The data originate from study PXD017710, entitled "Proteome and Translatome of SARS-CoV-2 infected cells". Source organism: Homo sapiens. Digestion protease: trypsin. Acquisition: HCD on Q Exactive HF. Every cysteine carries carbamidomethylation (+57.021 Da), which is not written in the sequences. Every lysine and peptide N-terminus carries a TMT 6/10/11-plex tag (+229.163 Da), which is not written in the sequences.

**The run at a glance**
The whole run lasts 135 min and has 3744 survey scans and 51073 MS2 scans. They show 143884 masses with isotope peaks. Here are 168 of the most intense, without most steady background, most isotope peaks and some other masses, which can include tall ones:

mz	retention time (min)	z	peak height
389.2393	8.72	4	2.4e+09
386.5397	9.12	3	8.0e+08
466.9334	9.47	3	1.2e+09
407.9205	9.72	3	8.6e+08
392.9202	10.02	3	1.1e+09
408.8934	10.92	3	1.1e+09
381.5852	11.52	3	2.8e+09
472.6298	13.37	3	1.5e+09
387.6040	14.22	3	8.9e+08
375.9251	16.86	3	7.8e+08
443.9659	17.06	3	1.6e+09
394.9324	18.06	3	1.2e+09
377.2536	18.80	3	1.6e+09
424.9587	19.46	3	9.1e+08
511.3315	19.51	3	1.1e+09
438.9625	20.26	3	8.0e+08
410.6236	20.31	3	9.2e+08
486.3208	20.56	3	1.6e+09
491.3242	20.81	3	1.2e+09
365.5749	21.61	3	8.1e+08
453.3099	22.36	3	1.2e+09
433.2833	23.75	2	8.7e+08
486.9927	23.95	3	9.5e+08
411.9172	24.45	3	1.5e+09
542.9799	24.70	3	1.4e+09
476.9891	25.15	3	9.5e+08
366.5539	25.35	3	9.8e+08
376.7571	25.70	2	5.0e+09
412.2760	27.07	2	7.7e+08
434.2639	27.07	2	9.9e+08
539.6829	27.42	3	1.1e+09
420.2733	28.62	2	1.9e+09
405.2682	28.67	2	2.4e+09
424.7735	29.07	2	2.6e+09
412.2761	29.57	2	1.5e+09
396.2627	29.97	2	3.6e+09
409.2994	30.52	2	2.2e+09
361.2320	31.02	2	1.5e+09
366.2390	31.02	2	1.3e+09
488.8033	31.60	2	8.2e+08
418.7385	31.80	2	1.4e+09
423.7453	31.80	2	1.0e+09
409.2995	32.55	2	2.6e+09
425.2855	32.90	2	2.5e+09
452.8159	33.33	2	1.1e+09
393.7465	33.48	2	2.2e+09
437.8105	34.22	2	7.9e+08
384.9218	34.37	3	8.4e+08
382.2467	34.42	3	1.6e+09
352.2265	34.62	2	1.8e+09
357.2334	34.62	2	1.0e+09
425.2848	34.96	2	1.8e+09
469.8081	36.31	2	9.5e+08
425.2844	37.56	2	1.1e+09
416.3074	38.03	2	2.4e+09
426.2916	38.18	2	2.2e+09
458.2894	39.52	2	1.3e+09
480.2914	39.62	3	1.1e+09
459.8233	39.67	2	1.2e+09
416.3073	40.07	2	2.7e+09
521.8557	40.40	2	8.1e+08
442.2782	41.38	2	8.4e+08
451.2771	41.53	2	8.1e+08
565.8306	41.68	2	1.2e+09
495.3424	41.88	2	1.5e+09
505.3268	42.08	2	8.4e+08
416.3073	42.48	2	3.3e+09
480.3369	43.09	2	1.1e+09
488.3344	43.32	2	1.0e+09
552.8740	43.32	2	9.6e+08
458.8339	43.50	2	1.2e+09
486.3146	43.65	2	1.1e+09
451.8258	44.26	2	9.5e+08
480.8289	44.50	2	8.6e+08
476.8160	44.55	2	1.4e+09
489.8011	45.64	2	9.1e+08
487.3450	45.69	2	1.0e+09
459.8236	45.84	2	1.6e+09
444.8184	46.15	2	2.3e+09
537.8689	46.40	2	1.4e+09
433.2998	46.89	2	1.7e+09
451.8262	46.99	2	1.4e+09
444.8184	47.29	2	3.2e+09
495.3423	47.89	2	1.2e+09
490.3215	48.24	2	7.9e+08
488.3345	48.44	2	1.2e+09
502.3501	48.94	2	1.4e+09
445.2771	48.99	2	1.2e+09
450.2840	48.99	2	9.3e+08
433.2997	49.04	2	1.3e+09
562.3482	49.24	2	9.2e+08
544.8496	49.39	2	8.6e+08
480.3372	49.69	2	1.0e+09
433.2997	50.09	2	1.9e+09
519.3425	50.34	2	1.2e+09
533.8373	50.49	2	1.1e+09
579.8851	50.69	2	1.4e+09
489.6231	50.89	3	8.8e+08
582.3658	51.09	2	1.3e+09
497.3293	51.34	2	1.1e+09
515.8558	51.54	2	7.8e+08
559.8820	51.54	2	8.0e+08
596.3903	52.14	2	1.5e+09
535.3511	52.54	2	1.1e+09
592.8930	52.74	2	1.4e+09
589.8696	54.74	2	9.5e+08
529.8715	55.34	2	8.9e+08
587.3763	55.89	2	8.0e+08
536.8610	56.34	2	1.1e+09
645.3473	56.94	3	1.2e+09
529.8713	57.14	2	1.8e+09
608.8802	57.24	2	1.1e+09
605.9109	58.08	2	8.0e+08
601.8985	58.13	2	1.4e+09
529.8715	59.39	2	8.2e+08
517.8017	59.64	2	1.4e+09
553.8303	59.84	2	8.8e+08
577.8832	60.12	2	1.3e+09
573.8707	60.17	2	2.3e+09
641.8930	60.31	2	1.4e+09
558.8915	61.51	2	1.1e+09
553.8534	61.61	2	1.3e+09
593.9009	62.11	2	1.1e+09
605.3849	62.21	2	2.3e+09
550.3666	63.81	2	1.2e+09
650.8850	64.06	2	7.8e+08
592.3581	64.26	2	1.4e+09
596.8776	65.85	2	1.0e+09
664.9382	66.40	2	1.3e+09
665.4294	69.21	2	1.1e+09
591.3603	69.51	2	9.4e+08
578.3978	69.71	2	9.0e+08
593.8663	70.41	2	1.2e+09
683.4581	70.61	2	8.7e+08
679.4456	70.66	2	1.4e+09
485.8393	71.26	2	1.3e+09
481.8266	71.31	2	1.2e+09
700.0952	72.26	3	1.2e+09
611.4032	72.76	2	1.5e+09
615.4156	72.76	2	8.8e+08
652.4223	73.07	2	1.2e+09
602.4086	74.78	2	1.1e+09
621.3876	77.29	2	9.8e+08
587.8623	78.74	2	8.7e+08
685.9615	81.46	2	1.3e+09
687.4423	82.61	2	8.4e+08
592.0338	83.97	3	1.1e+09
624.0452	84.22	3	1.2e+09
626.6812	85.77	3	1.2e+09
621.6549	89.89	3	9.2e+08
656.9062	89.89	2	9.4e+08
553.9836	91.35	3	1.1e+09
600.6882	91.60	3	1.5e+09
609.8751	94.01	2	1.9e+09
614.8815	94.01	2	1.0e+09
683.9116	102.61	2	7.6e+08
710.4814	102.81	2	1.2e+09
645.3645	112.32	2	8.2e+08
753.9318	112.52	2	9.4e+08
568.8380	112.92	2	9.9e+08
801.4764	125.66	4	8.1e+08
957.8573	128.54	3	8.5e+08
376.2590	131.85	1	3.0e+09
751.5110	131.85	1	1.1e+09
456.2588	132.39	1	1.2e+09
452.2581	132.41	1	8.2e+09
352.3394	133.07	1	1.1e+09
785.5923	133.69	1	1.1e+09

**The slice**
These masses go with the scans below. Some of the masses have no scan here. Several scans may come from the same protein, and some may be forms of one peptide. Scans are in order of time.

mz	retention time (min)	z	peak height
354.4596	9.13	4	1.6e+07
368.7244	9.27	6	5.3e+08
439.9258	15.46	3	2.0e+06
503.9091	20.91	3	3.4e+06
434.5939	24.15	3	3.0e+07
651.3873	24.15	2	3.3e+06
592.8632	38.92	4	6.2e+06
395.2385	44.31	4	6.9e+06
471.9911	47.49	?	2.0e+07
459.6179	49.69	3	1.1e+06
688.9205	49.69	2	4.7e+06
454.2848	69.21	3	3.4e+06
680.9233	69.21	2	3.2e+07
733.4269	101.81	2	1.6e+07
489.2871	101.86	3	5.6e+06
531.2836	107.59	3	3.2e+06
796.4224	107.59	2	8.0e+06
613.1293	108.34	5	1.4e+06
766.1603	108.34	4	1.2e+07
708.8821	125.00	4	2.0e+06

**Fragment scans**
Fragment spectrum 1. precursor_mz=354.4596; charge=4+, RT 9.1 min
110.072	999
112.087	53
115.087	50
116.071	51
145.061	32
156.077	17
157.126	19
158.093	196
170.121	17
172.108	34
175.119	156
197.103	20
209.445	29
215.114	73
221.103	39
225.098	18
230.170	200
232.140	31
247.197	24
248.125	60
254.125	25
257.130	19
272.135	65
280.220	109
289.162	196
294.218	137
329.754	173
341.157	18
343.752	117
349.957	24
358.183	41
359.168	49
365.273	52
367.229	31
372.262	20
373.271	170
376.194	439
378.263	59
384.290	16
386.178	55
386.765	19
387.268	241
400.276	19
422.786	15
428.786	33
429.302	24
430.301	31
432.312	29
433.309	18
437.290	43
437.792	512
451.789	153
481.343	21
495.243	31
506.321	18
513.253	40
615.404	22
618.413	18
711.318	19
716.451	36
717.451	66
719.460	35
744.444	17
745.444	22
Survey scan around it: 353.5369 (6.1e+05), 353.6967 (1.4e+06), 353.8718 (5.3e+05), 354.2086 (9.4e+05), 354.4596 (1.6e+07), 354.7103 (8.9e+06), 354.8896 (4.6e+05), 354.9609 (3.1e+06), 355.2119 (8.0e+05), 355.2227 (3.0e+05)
Ion assignments: [(175.12, "y1 +R"), (232.14, "y2 +G"), (289.16, "y3 +G"), (376.19, "y4 +S"), (513.25, "y5 +H"), (257.13, "y5++"), (294.22, "b1++ +K"), (343.75, "b2++ +V"), (387.27, "b3++ +S"), (451.79, "b4++ +E"), (158.09, "y1-NH3"), (215.11, "y2-NH3"), (272.14, "y3-NH3"), (358.18, "y4-H2O"), (359.17, "y4-NH3"), (495.24, "y5-H2O"), (248.13, "y5-H2O++"), (711.32, "y7-H2O"), (378.26, "b3-H2O++"), (349.96, "precursor-H2O++++"), (145.06, "internal SG"), (197.10, "internal HS-CO"), (225.10, "internal HS"), (110.07, "immonium H"), (112.09, "immonium R-NH3"), (230.17, "tag ion")]
Putative IDs:
* KVSEHSGGR: high

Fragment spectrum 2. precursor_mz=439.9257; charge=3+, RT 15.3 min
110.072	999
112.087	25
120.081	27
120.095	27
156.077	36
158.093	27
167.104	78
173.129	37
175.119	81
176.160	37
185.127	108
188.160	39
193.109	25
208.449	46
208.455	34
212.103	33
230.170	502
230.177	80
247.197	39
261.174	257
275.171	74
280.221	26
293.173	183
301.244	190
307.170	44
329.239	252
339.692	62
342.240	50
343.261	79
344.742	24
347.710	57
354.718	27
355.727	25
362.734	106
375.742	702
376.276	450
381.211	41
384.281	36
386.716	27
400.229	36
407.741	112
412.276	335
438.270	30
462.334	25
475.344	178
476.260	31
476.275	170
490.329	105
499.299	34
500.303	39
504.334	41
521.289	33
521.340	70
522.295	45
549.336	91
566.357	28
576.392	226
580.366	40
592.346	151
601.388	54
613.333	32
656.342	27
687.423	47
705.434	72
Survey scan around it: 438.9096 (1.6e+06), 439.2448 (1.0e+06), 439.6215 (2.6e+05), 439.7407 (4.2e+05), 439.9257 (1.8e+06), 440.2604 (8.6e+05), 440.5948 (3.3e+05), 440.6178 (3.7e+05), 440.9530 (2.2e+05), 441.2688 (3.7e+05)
Ion assignments: [(376.28, "y1 +K"), (475.34, "y2 +V"), (576.39, "y3 +T"), (705.43, "y4 +E"), (329.24, "b1 +V"), (476.28, "b2 +M(+15.99)"), (613.33, "b3 +H"), (307.17, "b3++"), (687.42, "y4-H2O"), (412.28, "b2-CH4SO"), (549.34, "b3-CH4SO"), (301.24, "a1"), (110.07, "immonium H"), (230.17, "tag ion")]
Putative IDs:
* VM(+15.99)HETVK: high

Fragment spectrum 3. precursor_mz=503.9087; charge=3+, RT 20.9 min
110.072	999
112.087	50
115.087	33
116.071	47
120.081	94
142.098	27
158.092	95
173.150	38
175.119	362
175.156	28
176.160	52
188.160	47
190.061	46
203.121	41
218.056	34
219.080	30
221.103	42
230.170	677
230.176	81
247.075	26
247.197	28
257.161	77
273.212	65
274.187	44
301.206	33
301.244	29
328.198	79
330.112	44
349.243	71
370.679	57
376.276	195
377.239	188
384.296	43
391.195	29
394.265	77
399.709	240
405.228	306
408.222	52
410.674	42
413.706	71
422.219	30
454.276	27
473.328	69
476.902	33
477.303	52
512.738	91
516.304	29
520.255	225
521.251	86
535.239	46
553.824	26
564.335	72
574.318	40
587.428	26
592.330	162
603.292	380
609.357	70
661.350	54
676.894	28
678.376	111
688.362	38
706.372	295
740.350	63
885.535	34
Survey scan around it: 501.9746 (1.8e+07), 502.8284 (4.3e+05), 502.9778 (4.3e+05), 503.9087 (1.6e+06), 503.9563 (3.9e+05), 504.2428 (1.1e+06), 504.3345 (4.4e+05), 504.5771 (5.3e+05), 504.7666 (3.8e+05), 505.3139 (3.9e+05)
Ion assignments: [(175.12, "y1 +R"), (274.19, "y2 +V"), (405.23, "y3 +M"), (520.26, "y4 +D"), (377.24, "b1 +F"), (592.33, "b3 +QS"), (706.37, "b4 +N"), (422.22, "b5++ +H"), (158.09, "y1-NH3"), (257.16, "y2-NH3"), (603.29, "y5-CH4SO"), (740.35, "y6-CH4SO"), (574.32, "b3-H2O"), (688.36, "b4-H2O"), (413.71, "b5-NH3++"), (349.24, "a1"), (477.30, "a2"), (564.34, "a3"), (678.38, "a4"), (219.08, "internal DM-CO"), (247.08, "internal DM"), (110.07, "immonium H"), (112.09, "immonium R-NH3"), (120.08, "immonium F"), (230.17, "tag ion")]
Putative IDs:
* FQSNHM(+15.99)DMVR: high

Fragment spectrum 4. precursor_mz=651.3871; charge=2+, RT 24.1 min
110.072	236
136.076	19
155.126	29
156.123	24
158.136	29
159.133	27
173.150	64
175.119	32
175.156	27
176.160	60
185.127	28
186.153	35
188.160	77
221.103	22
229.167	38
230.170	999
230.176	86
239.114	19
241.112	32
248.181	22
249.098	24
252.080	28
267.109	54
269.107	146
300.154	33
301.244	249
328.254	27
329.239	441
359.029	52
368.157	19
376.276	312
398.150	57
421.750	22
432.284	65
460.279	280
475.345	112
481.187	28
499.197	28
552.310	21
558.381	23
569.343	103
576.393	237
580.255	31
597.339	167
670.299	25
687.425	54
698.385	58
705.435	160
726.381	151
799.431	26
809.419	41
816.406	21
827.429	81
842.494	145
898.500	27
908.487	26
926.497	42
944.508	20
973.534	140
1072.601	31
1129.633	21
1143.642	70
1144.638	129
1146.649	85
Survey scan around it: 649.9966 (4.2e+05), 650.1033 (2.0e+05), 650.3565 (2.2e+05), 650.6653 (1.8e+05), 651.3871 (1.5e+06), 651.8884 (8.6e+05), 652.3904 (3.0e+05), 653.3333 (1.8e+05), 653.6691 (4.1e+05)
Against scan 2, the neutral mass is about 16.00 Da lighter. The peaks in common include that scan's b1, y1, y2, y3 and y4. Shifted by that mass: scan 2's b2 to 460.28, b3 to 597.34.
Ion assignments: [(376.28, "y1 +K"), (475.35, "y2 +V"), (576.39, "y3 +T"), (705.44, "y4 +E"), (842.49, "y5 +H"), (421.75, "y5++"), (973.53, "y6 +M"), (329.24, "b1 +V"), (460.28, "b2 +M"), (597.34, "b3 +H"), (726.38, "b4 +E"), (827.43, "b5 +T"), (926.50, "b6 +V"), (558.38, "y3-H2O"), (687.43, "y4-H2O"), (809.42, "b5-H2O"), (908.49, "b6-H2O"), (301.24, "a1"), (432.28, "a2"), (569.34, "a3"), (698.39, "a4"), (799.43, "a5"), (898.50, "a6"), (239.11, "internal HE-CO"), (241.11, "internal MH-CO"), (249.10, "internal HE-H2O"), (267.11, "internal HE"), (269.11, "internal MH"), (368.16, "internal HET"), (398.15, "internal MHE"), (499.20, "internal MHET"), (110.07, "immonium H"), (230.17, "tag ion")]
Putative IDs:
* VMHETVK: high

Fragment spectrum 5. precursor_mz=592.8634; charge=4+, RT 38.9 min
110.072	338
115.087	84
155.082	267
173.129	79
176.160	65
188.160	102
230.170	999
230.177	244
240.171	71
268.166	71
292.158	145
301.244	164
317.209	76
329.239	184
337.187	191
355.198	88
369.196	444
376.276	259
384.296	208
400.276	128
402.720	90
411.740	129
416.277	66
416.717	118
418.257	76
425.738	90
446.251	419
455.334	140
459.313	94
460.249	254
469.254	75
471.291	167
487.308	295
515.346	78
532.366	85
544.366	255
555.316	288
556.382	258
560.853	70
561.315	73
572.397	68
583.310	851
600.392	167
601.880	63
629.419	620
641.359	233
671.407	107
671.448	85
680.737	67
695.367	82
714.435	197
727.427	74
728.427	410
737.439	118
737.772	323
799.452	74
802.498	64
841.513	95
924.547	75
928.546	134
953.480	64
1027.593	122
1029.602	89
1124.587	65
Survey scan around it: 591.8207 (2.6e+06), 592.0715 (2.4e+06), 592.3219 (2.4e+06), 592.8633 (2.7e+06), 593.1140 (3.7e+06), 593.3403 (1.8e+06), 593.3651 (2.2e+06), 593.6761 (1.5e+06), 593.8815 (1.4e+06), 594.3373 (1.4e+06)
Ion assignments: [(376.28, "y1 +K"), (532.37, "y3 +GV"), (629.42, "y4 +P"), (544.37, "y6++ +TK"), (601.88, "y7++ +D"), (714.44, "y9++ +PQ"), (680.74, "y15+++"), (329.24, "b1 +V"), (400.28, "b2 +A"), (487.31, "b3 +S"), (600.39, "b4 +I"), (471.29, "b7++ +QGR"), (641.36, "b10++ +PQD"), (924.55, "b7-NH3"), (301.24, "a1"), (459.31, "a3"), (572.40, "a4"), (799.45, "internal PQDTK"), (230.17, "tag ion")]
Putative IDs:
* VASIQGRPQDTKPGVK: high

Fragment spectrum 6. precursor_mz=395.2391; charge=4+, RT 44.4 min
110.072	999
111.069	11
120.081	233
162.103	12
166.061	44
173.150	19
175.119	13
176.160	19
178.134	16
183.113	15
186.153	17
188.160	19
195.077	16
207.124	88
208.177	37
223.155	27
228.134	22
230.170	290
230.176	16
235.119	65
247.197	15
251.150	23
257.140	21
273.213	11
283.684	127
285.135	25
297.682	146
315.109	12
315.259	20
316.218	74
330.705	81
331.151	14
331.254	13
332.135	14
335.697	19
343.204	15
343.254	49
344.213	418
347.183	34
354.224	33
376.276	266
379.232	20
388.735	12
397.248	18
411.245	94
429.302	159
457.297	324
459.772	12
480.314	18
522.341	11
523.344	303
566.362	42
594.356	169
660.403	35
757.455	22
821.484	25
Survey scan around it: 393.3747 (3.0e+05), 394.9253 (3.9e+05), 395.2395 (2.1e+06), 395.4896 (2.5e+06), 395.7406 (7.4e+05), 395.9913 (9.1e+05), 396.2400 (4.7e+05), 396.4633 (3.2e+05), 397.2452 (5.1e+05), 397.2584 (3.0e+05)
Ion assignments: [(376.28, "y1 +K"), (523.34, "y2 +F"), (660.40, "y3 +H"), (330.71, "y3++"), (757.46, "y4 +P"), (379.23, "y4++"), (344.21, "b1 +N"), (457.30, "b2 +I"), (594.36, "b3 +H"), (297.68, "b3++"), (354.22, "b4++ +I"), (821.48, "b5 +N"), (411.25, "b5++"), (459.77, "b6++ +P"), (316.22, "a1"), (429.30, "a2"), (566.36, "a3"), (207.12, "internal PH-CO"), (223.16, "internal IH-CO"), (228.13, "internal IN"), (235.12, "internal PH"), (251.15, "internal IH"), (257.14, "internal HF-CO"), (285.14, "internal HF"), (110.07, "immonium H"), (120.08, "immonium F"), (230.17, "tag ion")]
Putative IDs:
* NIHINPHFK: high

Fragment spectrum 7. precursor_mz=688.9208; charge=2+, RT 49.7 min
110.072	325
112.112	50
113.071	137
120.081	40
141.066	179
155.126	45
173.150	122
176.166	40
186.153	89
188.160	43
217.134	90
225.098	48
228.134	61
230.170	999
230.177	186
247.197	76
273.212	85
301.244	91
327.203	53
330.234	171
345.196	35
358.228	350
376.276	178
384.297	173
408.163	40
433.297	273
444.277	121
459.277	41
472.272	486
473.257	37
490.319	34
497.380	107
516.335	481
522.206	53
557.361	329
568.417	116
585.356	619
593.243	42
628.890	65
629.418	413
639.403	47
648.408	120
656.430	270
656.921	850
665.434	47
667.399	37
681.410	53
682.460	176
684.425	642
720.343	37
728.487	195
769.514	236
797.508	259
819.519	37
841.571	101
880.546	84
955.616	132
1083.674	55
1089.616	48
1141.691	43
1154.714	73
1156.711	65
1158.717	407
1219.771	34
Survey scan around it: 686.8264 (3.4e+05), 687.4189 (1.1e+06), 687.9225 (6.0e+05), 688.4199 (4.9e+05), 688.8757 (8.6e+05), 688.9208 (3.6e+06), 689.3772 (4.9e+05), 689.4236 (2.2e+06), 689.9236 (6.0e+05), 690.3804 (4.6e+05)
Ion assignments: [(376.28, "y1 +K"), (433.30, "y2 +G"), (358.23, "b1 +Q"), (472.27, "b2 +N"), (585.36, "b3 +L"), (684.43, "b4 +V"), (797.51, "b5 +I"), (516.34, "y3-CH4SO"), (629.42, "y4-CH4SO"), (728.49, "y5-CH4SO"), (841.57, "y6-CH4SO"), (955.62, "y7-CH4SO"), (667.40, "b4-NH3"), (880.55, "b6-CH4SO"), (330.23, "a1"), (444.28, "a2"), (557.36, "a3"), (656.43, "a4"), (769.51, "a5"), (656.92, "precursor-CH4SO++"), (327.20, "internal NLV"), (230.17, "tag ion")]
Putative IDs:
* QNLVIM(+15.99)GK: high

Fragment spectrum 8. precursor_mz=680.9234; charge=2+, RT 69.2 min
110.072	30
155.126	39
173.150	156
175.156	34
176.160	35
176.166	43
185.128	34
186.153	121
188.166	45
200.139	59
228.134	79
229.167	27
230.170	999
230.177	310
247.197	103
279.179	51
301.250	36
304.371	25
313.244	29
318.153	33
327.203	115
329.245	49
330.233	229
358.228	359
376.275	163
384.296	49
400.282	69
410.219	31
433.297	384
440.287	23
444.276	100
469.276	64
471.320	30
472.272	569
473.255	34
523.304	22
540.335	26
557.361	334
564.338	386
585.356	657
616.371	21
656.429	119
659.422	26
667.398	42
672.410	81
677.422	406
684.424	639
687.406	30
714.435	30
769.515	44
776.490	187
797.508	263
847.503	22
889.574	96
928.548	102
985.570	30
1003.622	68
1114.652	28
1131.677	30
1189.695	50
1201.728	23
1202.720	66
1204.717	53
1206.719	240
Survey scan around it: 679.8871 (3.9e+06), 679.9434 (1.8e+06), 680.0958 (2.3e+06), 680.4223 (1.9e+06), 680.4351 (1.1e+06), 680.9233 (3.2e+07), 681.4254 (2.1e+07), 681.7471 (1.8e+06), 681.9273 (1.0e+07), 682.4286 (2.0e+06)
Relative to scan 7, this peptide measures about 15.99 Da lighter. Recurring here: that scan's b1, b2, b3, b4, b5, y1 and y2.
Ion assignments: [(376.28, "y1 +K"), (433.30, "y2 +G"), (564.34, "y3 +M"), (677.42, "y4 +I"), (776.49, "y5 +V"), (889.57, "y6 +L"), (1003.62, "y7 +N"), (358.23, "b1 +Q"), (472.27, "b2 +N"), (585.36, "b3 +L"), (684.42, "b4 +V"), (797.51, "b5 +I"), (928.55, "b6 +M"), (985.57, "b7 +G"), (667.40, "b4-NH3"), (330.23, "a1"), (444.28, "a2"), (557.36, "a3"), (656.43, "a4"), (769.52, "a5"), (672.41, "precursor-NH3++"), (200.14, "internal NL-CO"), (228.13, "internal NL"), (327.20, "internal NLV"), (440.29, "internal NLVI"), (230.17, "tag ion")]
Putative IDs:
* QNLVIMGK: high

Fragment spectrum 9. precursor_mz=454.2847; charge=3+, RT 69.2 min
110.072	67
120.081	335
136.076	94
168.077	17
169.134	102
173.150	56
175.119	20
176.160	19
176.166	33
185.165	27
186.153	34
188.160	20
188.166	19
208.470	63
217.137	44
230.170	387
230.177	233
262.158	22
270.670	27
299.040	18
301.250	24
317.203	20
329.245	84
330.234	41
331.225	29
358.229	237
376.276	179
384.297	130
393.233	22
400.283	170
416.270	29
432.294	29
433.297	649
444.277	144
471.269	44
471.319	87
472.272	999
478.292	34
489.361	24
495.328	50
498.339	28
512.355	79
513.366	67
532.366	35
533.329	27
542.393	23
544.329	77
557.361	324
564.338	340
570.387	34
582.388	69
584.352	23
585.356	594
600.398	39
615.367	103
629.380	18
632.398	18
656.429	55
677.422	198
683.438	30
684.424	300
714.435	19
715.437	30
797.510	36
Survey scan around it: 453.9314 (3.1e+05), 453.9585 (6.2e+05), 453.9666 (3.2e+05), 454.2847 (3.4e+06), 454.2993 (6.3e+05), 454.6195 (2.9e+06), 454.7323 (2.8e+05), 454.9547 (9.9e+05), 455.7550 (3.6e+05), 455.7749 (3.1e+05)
The same neutral mass as scan 8, at another charge and at about the same time. Shared peaks include scan 8's b2, b3, b4, b5, y1, y2, y3 and y4.
Ion assignments: [(376.28, "y1 +K"), (433.30, "y2 +G"), (564.34, "y3 +M"), (677.42, "y4 +I"), (358.23, "b1 +Q"), (472.27, "b2 +N"), (585.36, "b3 +L"), (684.42, "b4 +V"), (797.51, "b5 +I"), (416.27, "y2-NH3"), (330.23, "a1"), (444.28, "a2"), (557.36, "a3"), (656.43, "a4"), (230.17, "tag ion")]
Putative IDs:
* QNLVIMGK: high

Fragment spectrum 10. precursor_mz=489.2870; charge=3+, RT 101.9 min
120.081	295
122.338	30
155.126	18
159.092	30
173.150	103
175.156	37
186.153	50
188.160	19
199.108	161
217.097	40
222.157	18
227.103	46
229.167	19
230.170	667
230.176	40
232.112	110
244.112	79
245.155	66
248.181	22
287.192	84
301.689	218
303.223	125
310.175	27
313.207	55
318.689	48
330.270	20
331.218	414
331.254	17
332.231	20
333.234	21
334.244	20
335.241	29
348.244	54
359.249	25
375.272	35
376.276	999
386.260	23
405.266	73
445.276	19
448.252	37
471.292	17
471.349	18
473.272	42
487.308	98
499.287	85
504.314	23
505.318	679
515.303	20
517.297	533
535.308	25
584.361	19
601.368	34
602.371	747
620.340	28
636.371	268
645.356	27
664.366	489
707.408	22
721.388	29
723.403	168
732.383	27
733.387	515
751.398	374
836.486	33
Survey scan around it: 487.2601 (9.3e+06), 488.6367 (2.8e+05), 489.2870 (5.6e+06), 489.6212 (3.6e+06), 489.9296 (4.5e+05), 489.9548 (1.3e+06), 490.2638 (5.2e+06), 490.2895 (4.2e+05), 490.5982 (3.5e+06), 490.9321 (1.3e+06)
Ion assignments: [(376.28, "y1 +K"), (505.32, "y2 +E"), (602.37, "y3 +P"), (301.69, "y3++"), (331.22, "b1 +T"), (517.30, "b2 +W"), (664.37, "b3 +F"), (751.40, "b4 +S"), (359.25, "y1-NH3"), (487.31, "y2-H2O"), (584.36, "y3-H2O"), (499.29, "b2-H2O"), (733.39, "b4-H2O"), (303.22, "a1"), (636.37, "a3"), (723.40, "a4"), (199.11, "internal PE-CO"), (227.10, "internal PE"), (120.08, "immonium F"), (159.09, "immonium W"), (230.17, "tag ion")]
Putative IDs:
* TWFSIPEK: high

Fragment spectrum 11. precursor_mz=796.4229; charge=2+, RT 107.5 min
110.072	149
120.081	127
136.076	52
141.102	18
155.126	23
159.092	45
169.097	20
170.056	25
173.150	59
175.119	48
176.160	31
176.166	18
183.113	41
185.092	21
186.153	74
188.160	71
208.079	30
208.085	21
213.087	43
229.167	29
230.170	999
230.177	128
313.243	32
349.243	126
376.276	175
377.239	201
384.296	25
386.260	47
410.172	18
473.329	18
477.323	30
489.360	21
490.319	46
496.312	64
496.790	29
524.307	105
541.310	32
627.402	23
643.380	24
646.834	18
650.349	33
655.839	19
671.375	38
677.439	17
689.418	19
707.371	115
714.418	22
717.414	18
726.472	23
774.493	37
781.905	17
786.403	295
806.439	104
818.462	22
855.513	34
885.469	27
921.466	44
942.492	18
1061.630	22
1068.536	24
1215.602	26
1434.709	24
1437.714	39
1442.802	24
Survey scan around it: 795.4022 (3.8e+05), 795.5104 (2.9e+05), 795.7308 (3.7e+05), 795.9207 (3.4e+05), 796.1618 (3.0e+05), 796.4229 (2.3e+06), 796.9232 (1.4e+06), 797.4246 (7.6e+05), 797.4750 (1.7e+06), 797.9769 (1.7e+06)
Ion assignments: [(376.28, "y1 +K"), (490.32, "y2 +N"), (650.35, "y3 +C"), (707.37, "y4 +G"), (806.44, "y5 +V"), (921.47, "y6 +D"), (1068.54, "y7 +F"), (1215.60, "y8 +F"), (377.24, "b1 +F"), (524.31, "b2 +F"), (671.38, "b3 +F"), (786.40, "b4 +D"), (885.47, "b5 +V"), (942.49, "b6 +G"), (349.24, "a1"), (496.31, "a2"), (643.38, "a3"), (410.17, "internal FFD"), (120.08, "immonium F"), (230.17, "tag ion")]
Putative IDs:
* FFFDVGCNK: high

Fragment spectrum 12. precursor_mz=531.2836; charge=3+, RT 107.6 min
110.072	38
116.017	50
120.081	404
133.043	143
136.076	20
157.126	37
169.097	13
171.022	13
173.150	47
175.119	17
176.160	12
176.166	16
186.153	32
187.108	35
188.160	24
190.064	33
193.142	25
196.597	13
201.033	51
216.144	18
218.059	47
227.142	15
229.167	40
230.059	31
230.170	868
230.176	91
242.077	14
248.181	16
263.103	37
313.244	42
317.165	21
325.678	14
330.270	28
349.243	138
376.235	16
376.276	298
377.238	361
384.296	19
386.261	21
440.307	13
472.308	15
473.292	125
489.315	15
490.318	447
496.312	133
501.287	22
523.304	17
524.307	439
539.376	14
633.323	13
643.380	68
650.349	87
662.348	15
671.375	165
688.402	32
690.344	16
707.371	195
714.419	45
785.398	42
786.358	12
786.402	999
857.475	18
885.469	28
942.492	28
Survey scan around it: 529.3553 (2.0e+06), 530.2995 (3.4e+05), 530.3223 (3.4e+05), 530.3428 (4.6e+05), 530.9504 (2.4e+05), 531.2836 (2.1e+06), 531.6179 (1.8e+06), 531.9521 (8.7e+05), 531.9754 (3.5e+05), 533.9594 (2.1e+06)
Same neutral mass as scan 11, at another charge and at about the same time. Recurring here: scan 11's b3, b4, b5, b6, y1, y2, y3 and y4.
Ion assignments: [(376.28, "y1 +K"), (490.32, "y2 +N"), (650.35, "y3 +C"), (325.68, "y3++"), (707.37, "y4 +G"), (377.24, "b1 +F"), (524.31, "b2 +F"), (671.38, "b3 +F"), (786.40, "b4 +D"), (885.47, "b5 +V"), (942.49, "b6 +G"), (472.31, "y2-H2O"), (473.29, "y2-NH3"), (633.32, "y3-NH3"), (317.17, "y3-NH3++"), (690.34, "y4-NH3"), (349.24, "a1"), (496.31, "a2"), (643.38, "a3"), (857.48, "a5"), (190.06, "internal GC-CO"), (218.06, "internal GC"), (263.10, "internal FD"), (120.08, "immonium F"), (133.04, "immonium C(cam)"), (230.17, "tag ion")]
Putative IDs:
* FFFDVGCNK: high

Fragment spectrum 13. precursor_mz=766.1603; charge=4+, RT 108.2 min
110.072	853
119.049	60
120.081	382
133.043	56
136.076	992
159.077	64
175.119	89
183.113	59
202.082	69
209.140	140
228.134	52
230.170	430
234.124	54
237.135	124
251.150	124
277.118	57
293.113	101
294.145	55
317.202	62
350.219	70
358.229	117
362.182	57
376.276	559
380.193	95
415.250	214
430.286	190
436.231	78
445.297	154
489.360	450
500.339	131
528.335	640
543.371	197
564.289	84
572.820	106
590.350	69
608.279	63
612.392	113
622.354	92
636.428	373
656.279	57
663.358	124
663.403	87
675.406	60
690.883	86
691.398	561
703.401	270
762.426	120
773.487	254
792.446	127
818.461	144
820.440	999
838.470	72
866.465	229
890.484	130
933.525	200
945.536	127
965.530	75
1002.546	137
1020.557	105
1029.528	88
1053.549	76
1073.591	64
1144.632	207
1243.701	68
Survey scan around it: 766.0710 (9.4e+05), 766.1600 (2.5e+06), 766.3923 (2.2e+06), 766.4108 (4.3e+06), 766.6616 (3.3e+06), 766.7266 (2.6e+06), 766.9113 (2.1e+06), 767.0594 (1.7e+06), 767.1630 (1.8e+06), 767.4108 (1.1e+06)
Ion assignments: [(376.28, "y1 +K"), (489.36, "y2 +I"), (636.43, "y3 +F"), (773.49, "y4 +H"), (945.54, "y6 +GD"), (1073.59, "y7 +Q"), (1144.63, "y8 +A"), (572.82, "y8++"), (1243.70, "y9 +V"), (622.35, "y9++"), (690.88, "y10++ +H"), (358.23, "b1 +Q"), (415.25, "b2 +G"), (528.34, "b3 +L"), (691.40, "b4 +Y"), (820.44, "b5 +E"), (933.53, "b6 +L"), (1020.56, "b7 +S"), (1002.55, "b7-H2O"), (500.34, "a3"), (663.40, "a4"), (792.45, "a5"), (159.08, "internal SA"), (202.08, "internal SN"), (209.14, "internal HV-CO"), (237.14, "internal HV"), (251.15, "internal LH"), (277.12, "internal FE"), (293.11, "internal YE"), (350.22, "internal LHV"), (362.18, "internal ELH-H2O"), (380.19, "internal ELH"), (436.23, "internal HVAQ"), (110.07, "immonium H"), (120.08, "immonium F"), (136.08, "immonium Y"), (230.17, "tag ion")]
Putative IDs:
* QGLYELSASNFELHVAQGDHFIK: high

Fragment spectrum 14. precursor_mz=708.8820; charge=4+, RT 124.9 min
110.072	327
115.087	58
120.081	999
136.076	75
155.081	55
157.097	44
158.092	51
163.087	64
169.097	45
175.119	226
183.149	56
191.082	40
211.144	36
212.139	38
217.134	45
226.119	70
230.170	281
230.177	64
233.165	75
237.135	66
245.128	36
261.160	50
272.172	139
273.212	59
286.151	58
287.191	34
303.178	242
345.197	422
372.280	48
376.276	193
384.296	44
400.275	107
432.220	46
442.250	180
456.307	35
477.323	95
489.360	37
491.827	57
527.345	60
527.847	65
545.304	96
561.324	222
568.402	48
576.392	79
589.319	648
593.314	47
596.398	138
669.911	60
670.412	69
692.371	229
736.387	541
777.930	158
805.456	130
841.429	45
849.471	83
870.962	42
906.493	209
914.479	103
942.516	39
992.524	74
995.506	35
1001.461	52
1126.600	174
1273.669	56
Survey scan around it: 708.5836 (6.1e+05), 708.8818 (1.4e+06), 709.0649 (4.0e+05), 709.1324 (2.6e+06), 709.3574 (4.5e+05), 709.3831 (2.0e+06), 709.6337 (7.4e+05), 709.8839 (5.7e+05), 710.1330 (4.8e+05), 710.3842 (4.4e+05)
Ion assignments: [(175.12, "y1 +R"), (303.18, "y2 +Q"), (432.22, "y3 +E"), (545.30, "y4 +L"), (692.37, "y5 +F"), (805.46, "y6 +L"), (942.52, "y7 +H"), (1126.60, "y9 +PS"), (1273.67, "y10 +F"), (777.93, "y12++ +PR(+28.03)"), (870.96, "y14++ +GE"), (914.48, "y15++ +S"), (992.52, "y17++ +GV"), (345.20, "b1 +D"), (442.25, "b2 +P"), (589.32, "b3 +F"), (736.39, "b4 +F"), (849.47, "b5 +L"), (906.49, "b6 +G"), (158.09, "y1-NH3"), (286.15, "y2-NH3"), (561.32, "a3"), (157.10, "internal GV"), (217.13, "internal PF-CO"), (233.17, "internal FL-CO"), (245.13, "internal PF"), (261.16, "internal FL"), (110.07, "immonium H"), (120.08, "immonium F"), (230.17, "tag ion")]
Putative IDs:
* DPFFLGVSGEPR(+28.03)FPSHLFLEQR: fairly high

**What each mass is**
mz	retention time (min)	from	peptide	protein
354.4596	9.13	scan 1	KVSEHSGGR	TXNDC5
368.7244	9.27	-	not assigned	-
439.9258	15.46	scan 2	VM(+15.99)HETVK	HK2
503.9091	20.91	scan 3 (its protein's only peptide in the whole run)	FQSNHM(+15.99)DMVR	MTHFS (rests on one peptide)
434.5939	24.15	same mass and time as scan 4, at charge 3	VMHETVK	HK2
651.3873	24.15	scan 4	VMHETVK	HK2
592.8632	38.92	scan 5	VASIQGRPQDTKPGVK	RBM33
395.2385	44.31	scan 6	NIHINPHFK	RBM33
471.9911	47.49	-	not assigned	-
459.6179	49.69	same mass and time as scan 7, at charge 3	QNLVIM(+15.99)GK	DHFR
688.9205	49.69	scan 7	QNLVIM(+15.99)GK	DHFR
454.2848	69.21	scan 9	QNLVIMGK	DHFR
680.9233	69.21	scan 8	QNLVIMGK	DHFR
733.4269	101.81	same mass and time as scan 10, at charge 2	TWFSIPEK	DHFR (or a close relative)
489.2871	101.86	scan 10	TWFSIPEK	DHFR (or a close relative)
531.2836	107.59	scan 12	FFFDVGCNK	PURB
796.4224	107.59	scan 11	FFFDVGCNK	PURB
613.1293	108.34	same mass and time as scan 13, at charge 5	QGLYELSASNFELHVAQGDHFIK	TXNDC5
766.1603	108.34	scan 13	QGLYELSASNFELHVAQGDHFIK	TXNDC5
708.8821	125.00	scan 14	DPFFLGVSGEPR(+28.03)FPSHLFLEQR	RBM33

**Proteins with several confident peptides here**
- Scans 1 and 13: 2 peptides of Thioredoxin domain-containing protein 5 (TXNDC5, Q8NBS9). These scans cover residues 189-211 and 407-415 of its 432 residues.
- Scans 5, 6 and 14: 3 peptides of RNA-binding protein 33 (RBM33, Q96EV2). These scans cover residues 384-392, 459-480 and 949-964 of its 1170 residues.
- Scans 7, 8, 9 and 10: 2 peptides of Dihydrofolate reductase (DHFR, P00374). These scans cover residues 48-55 and 57-64 of its 187 residues. 1 of the peptides could also come from a close relative.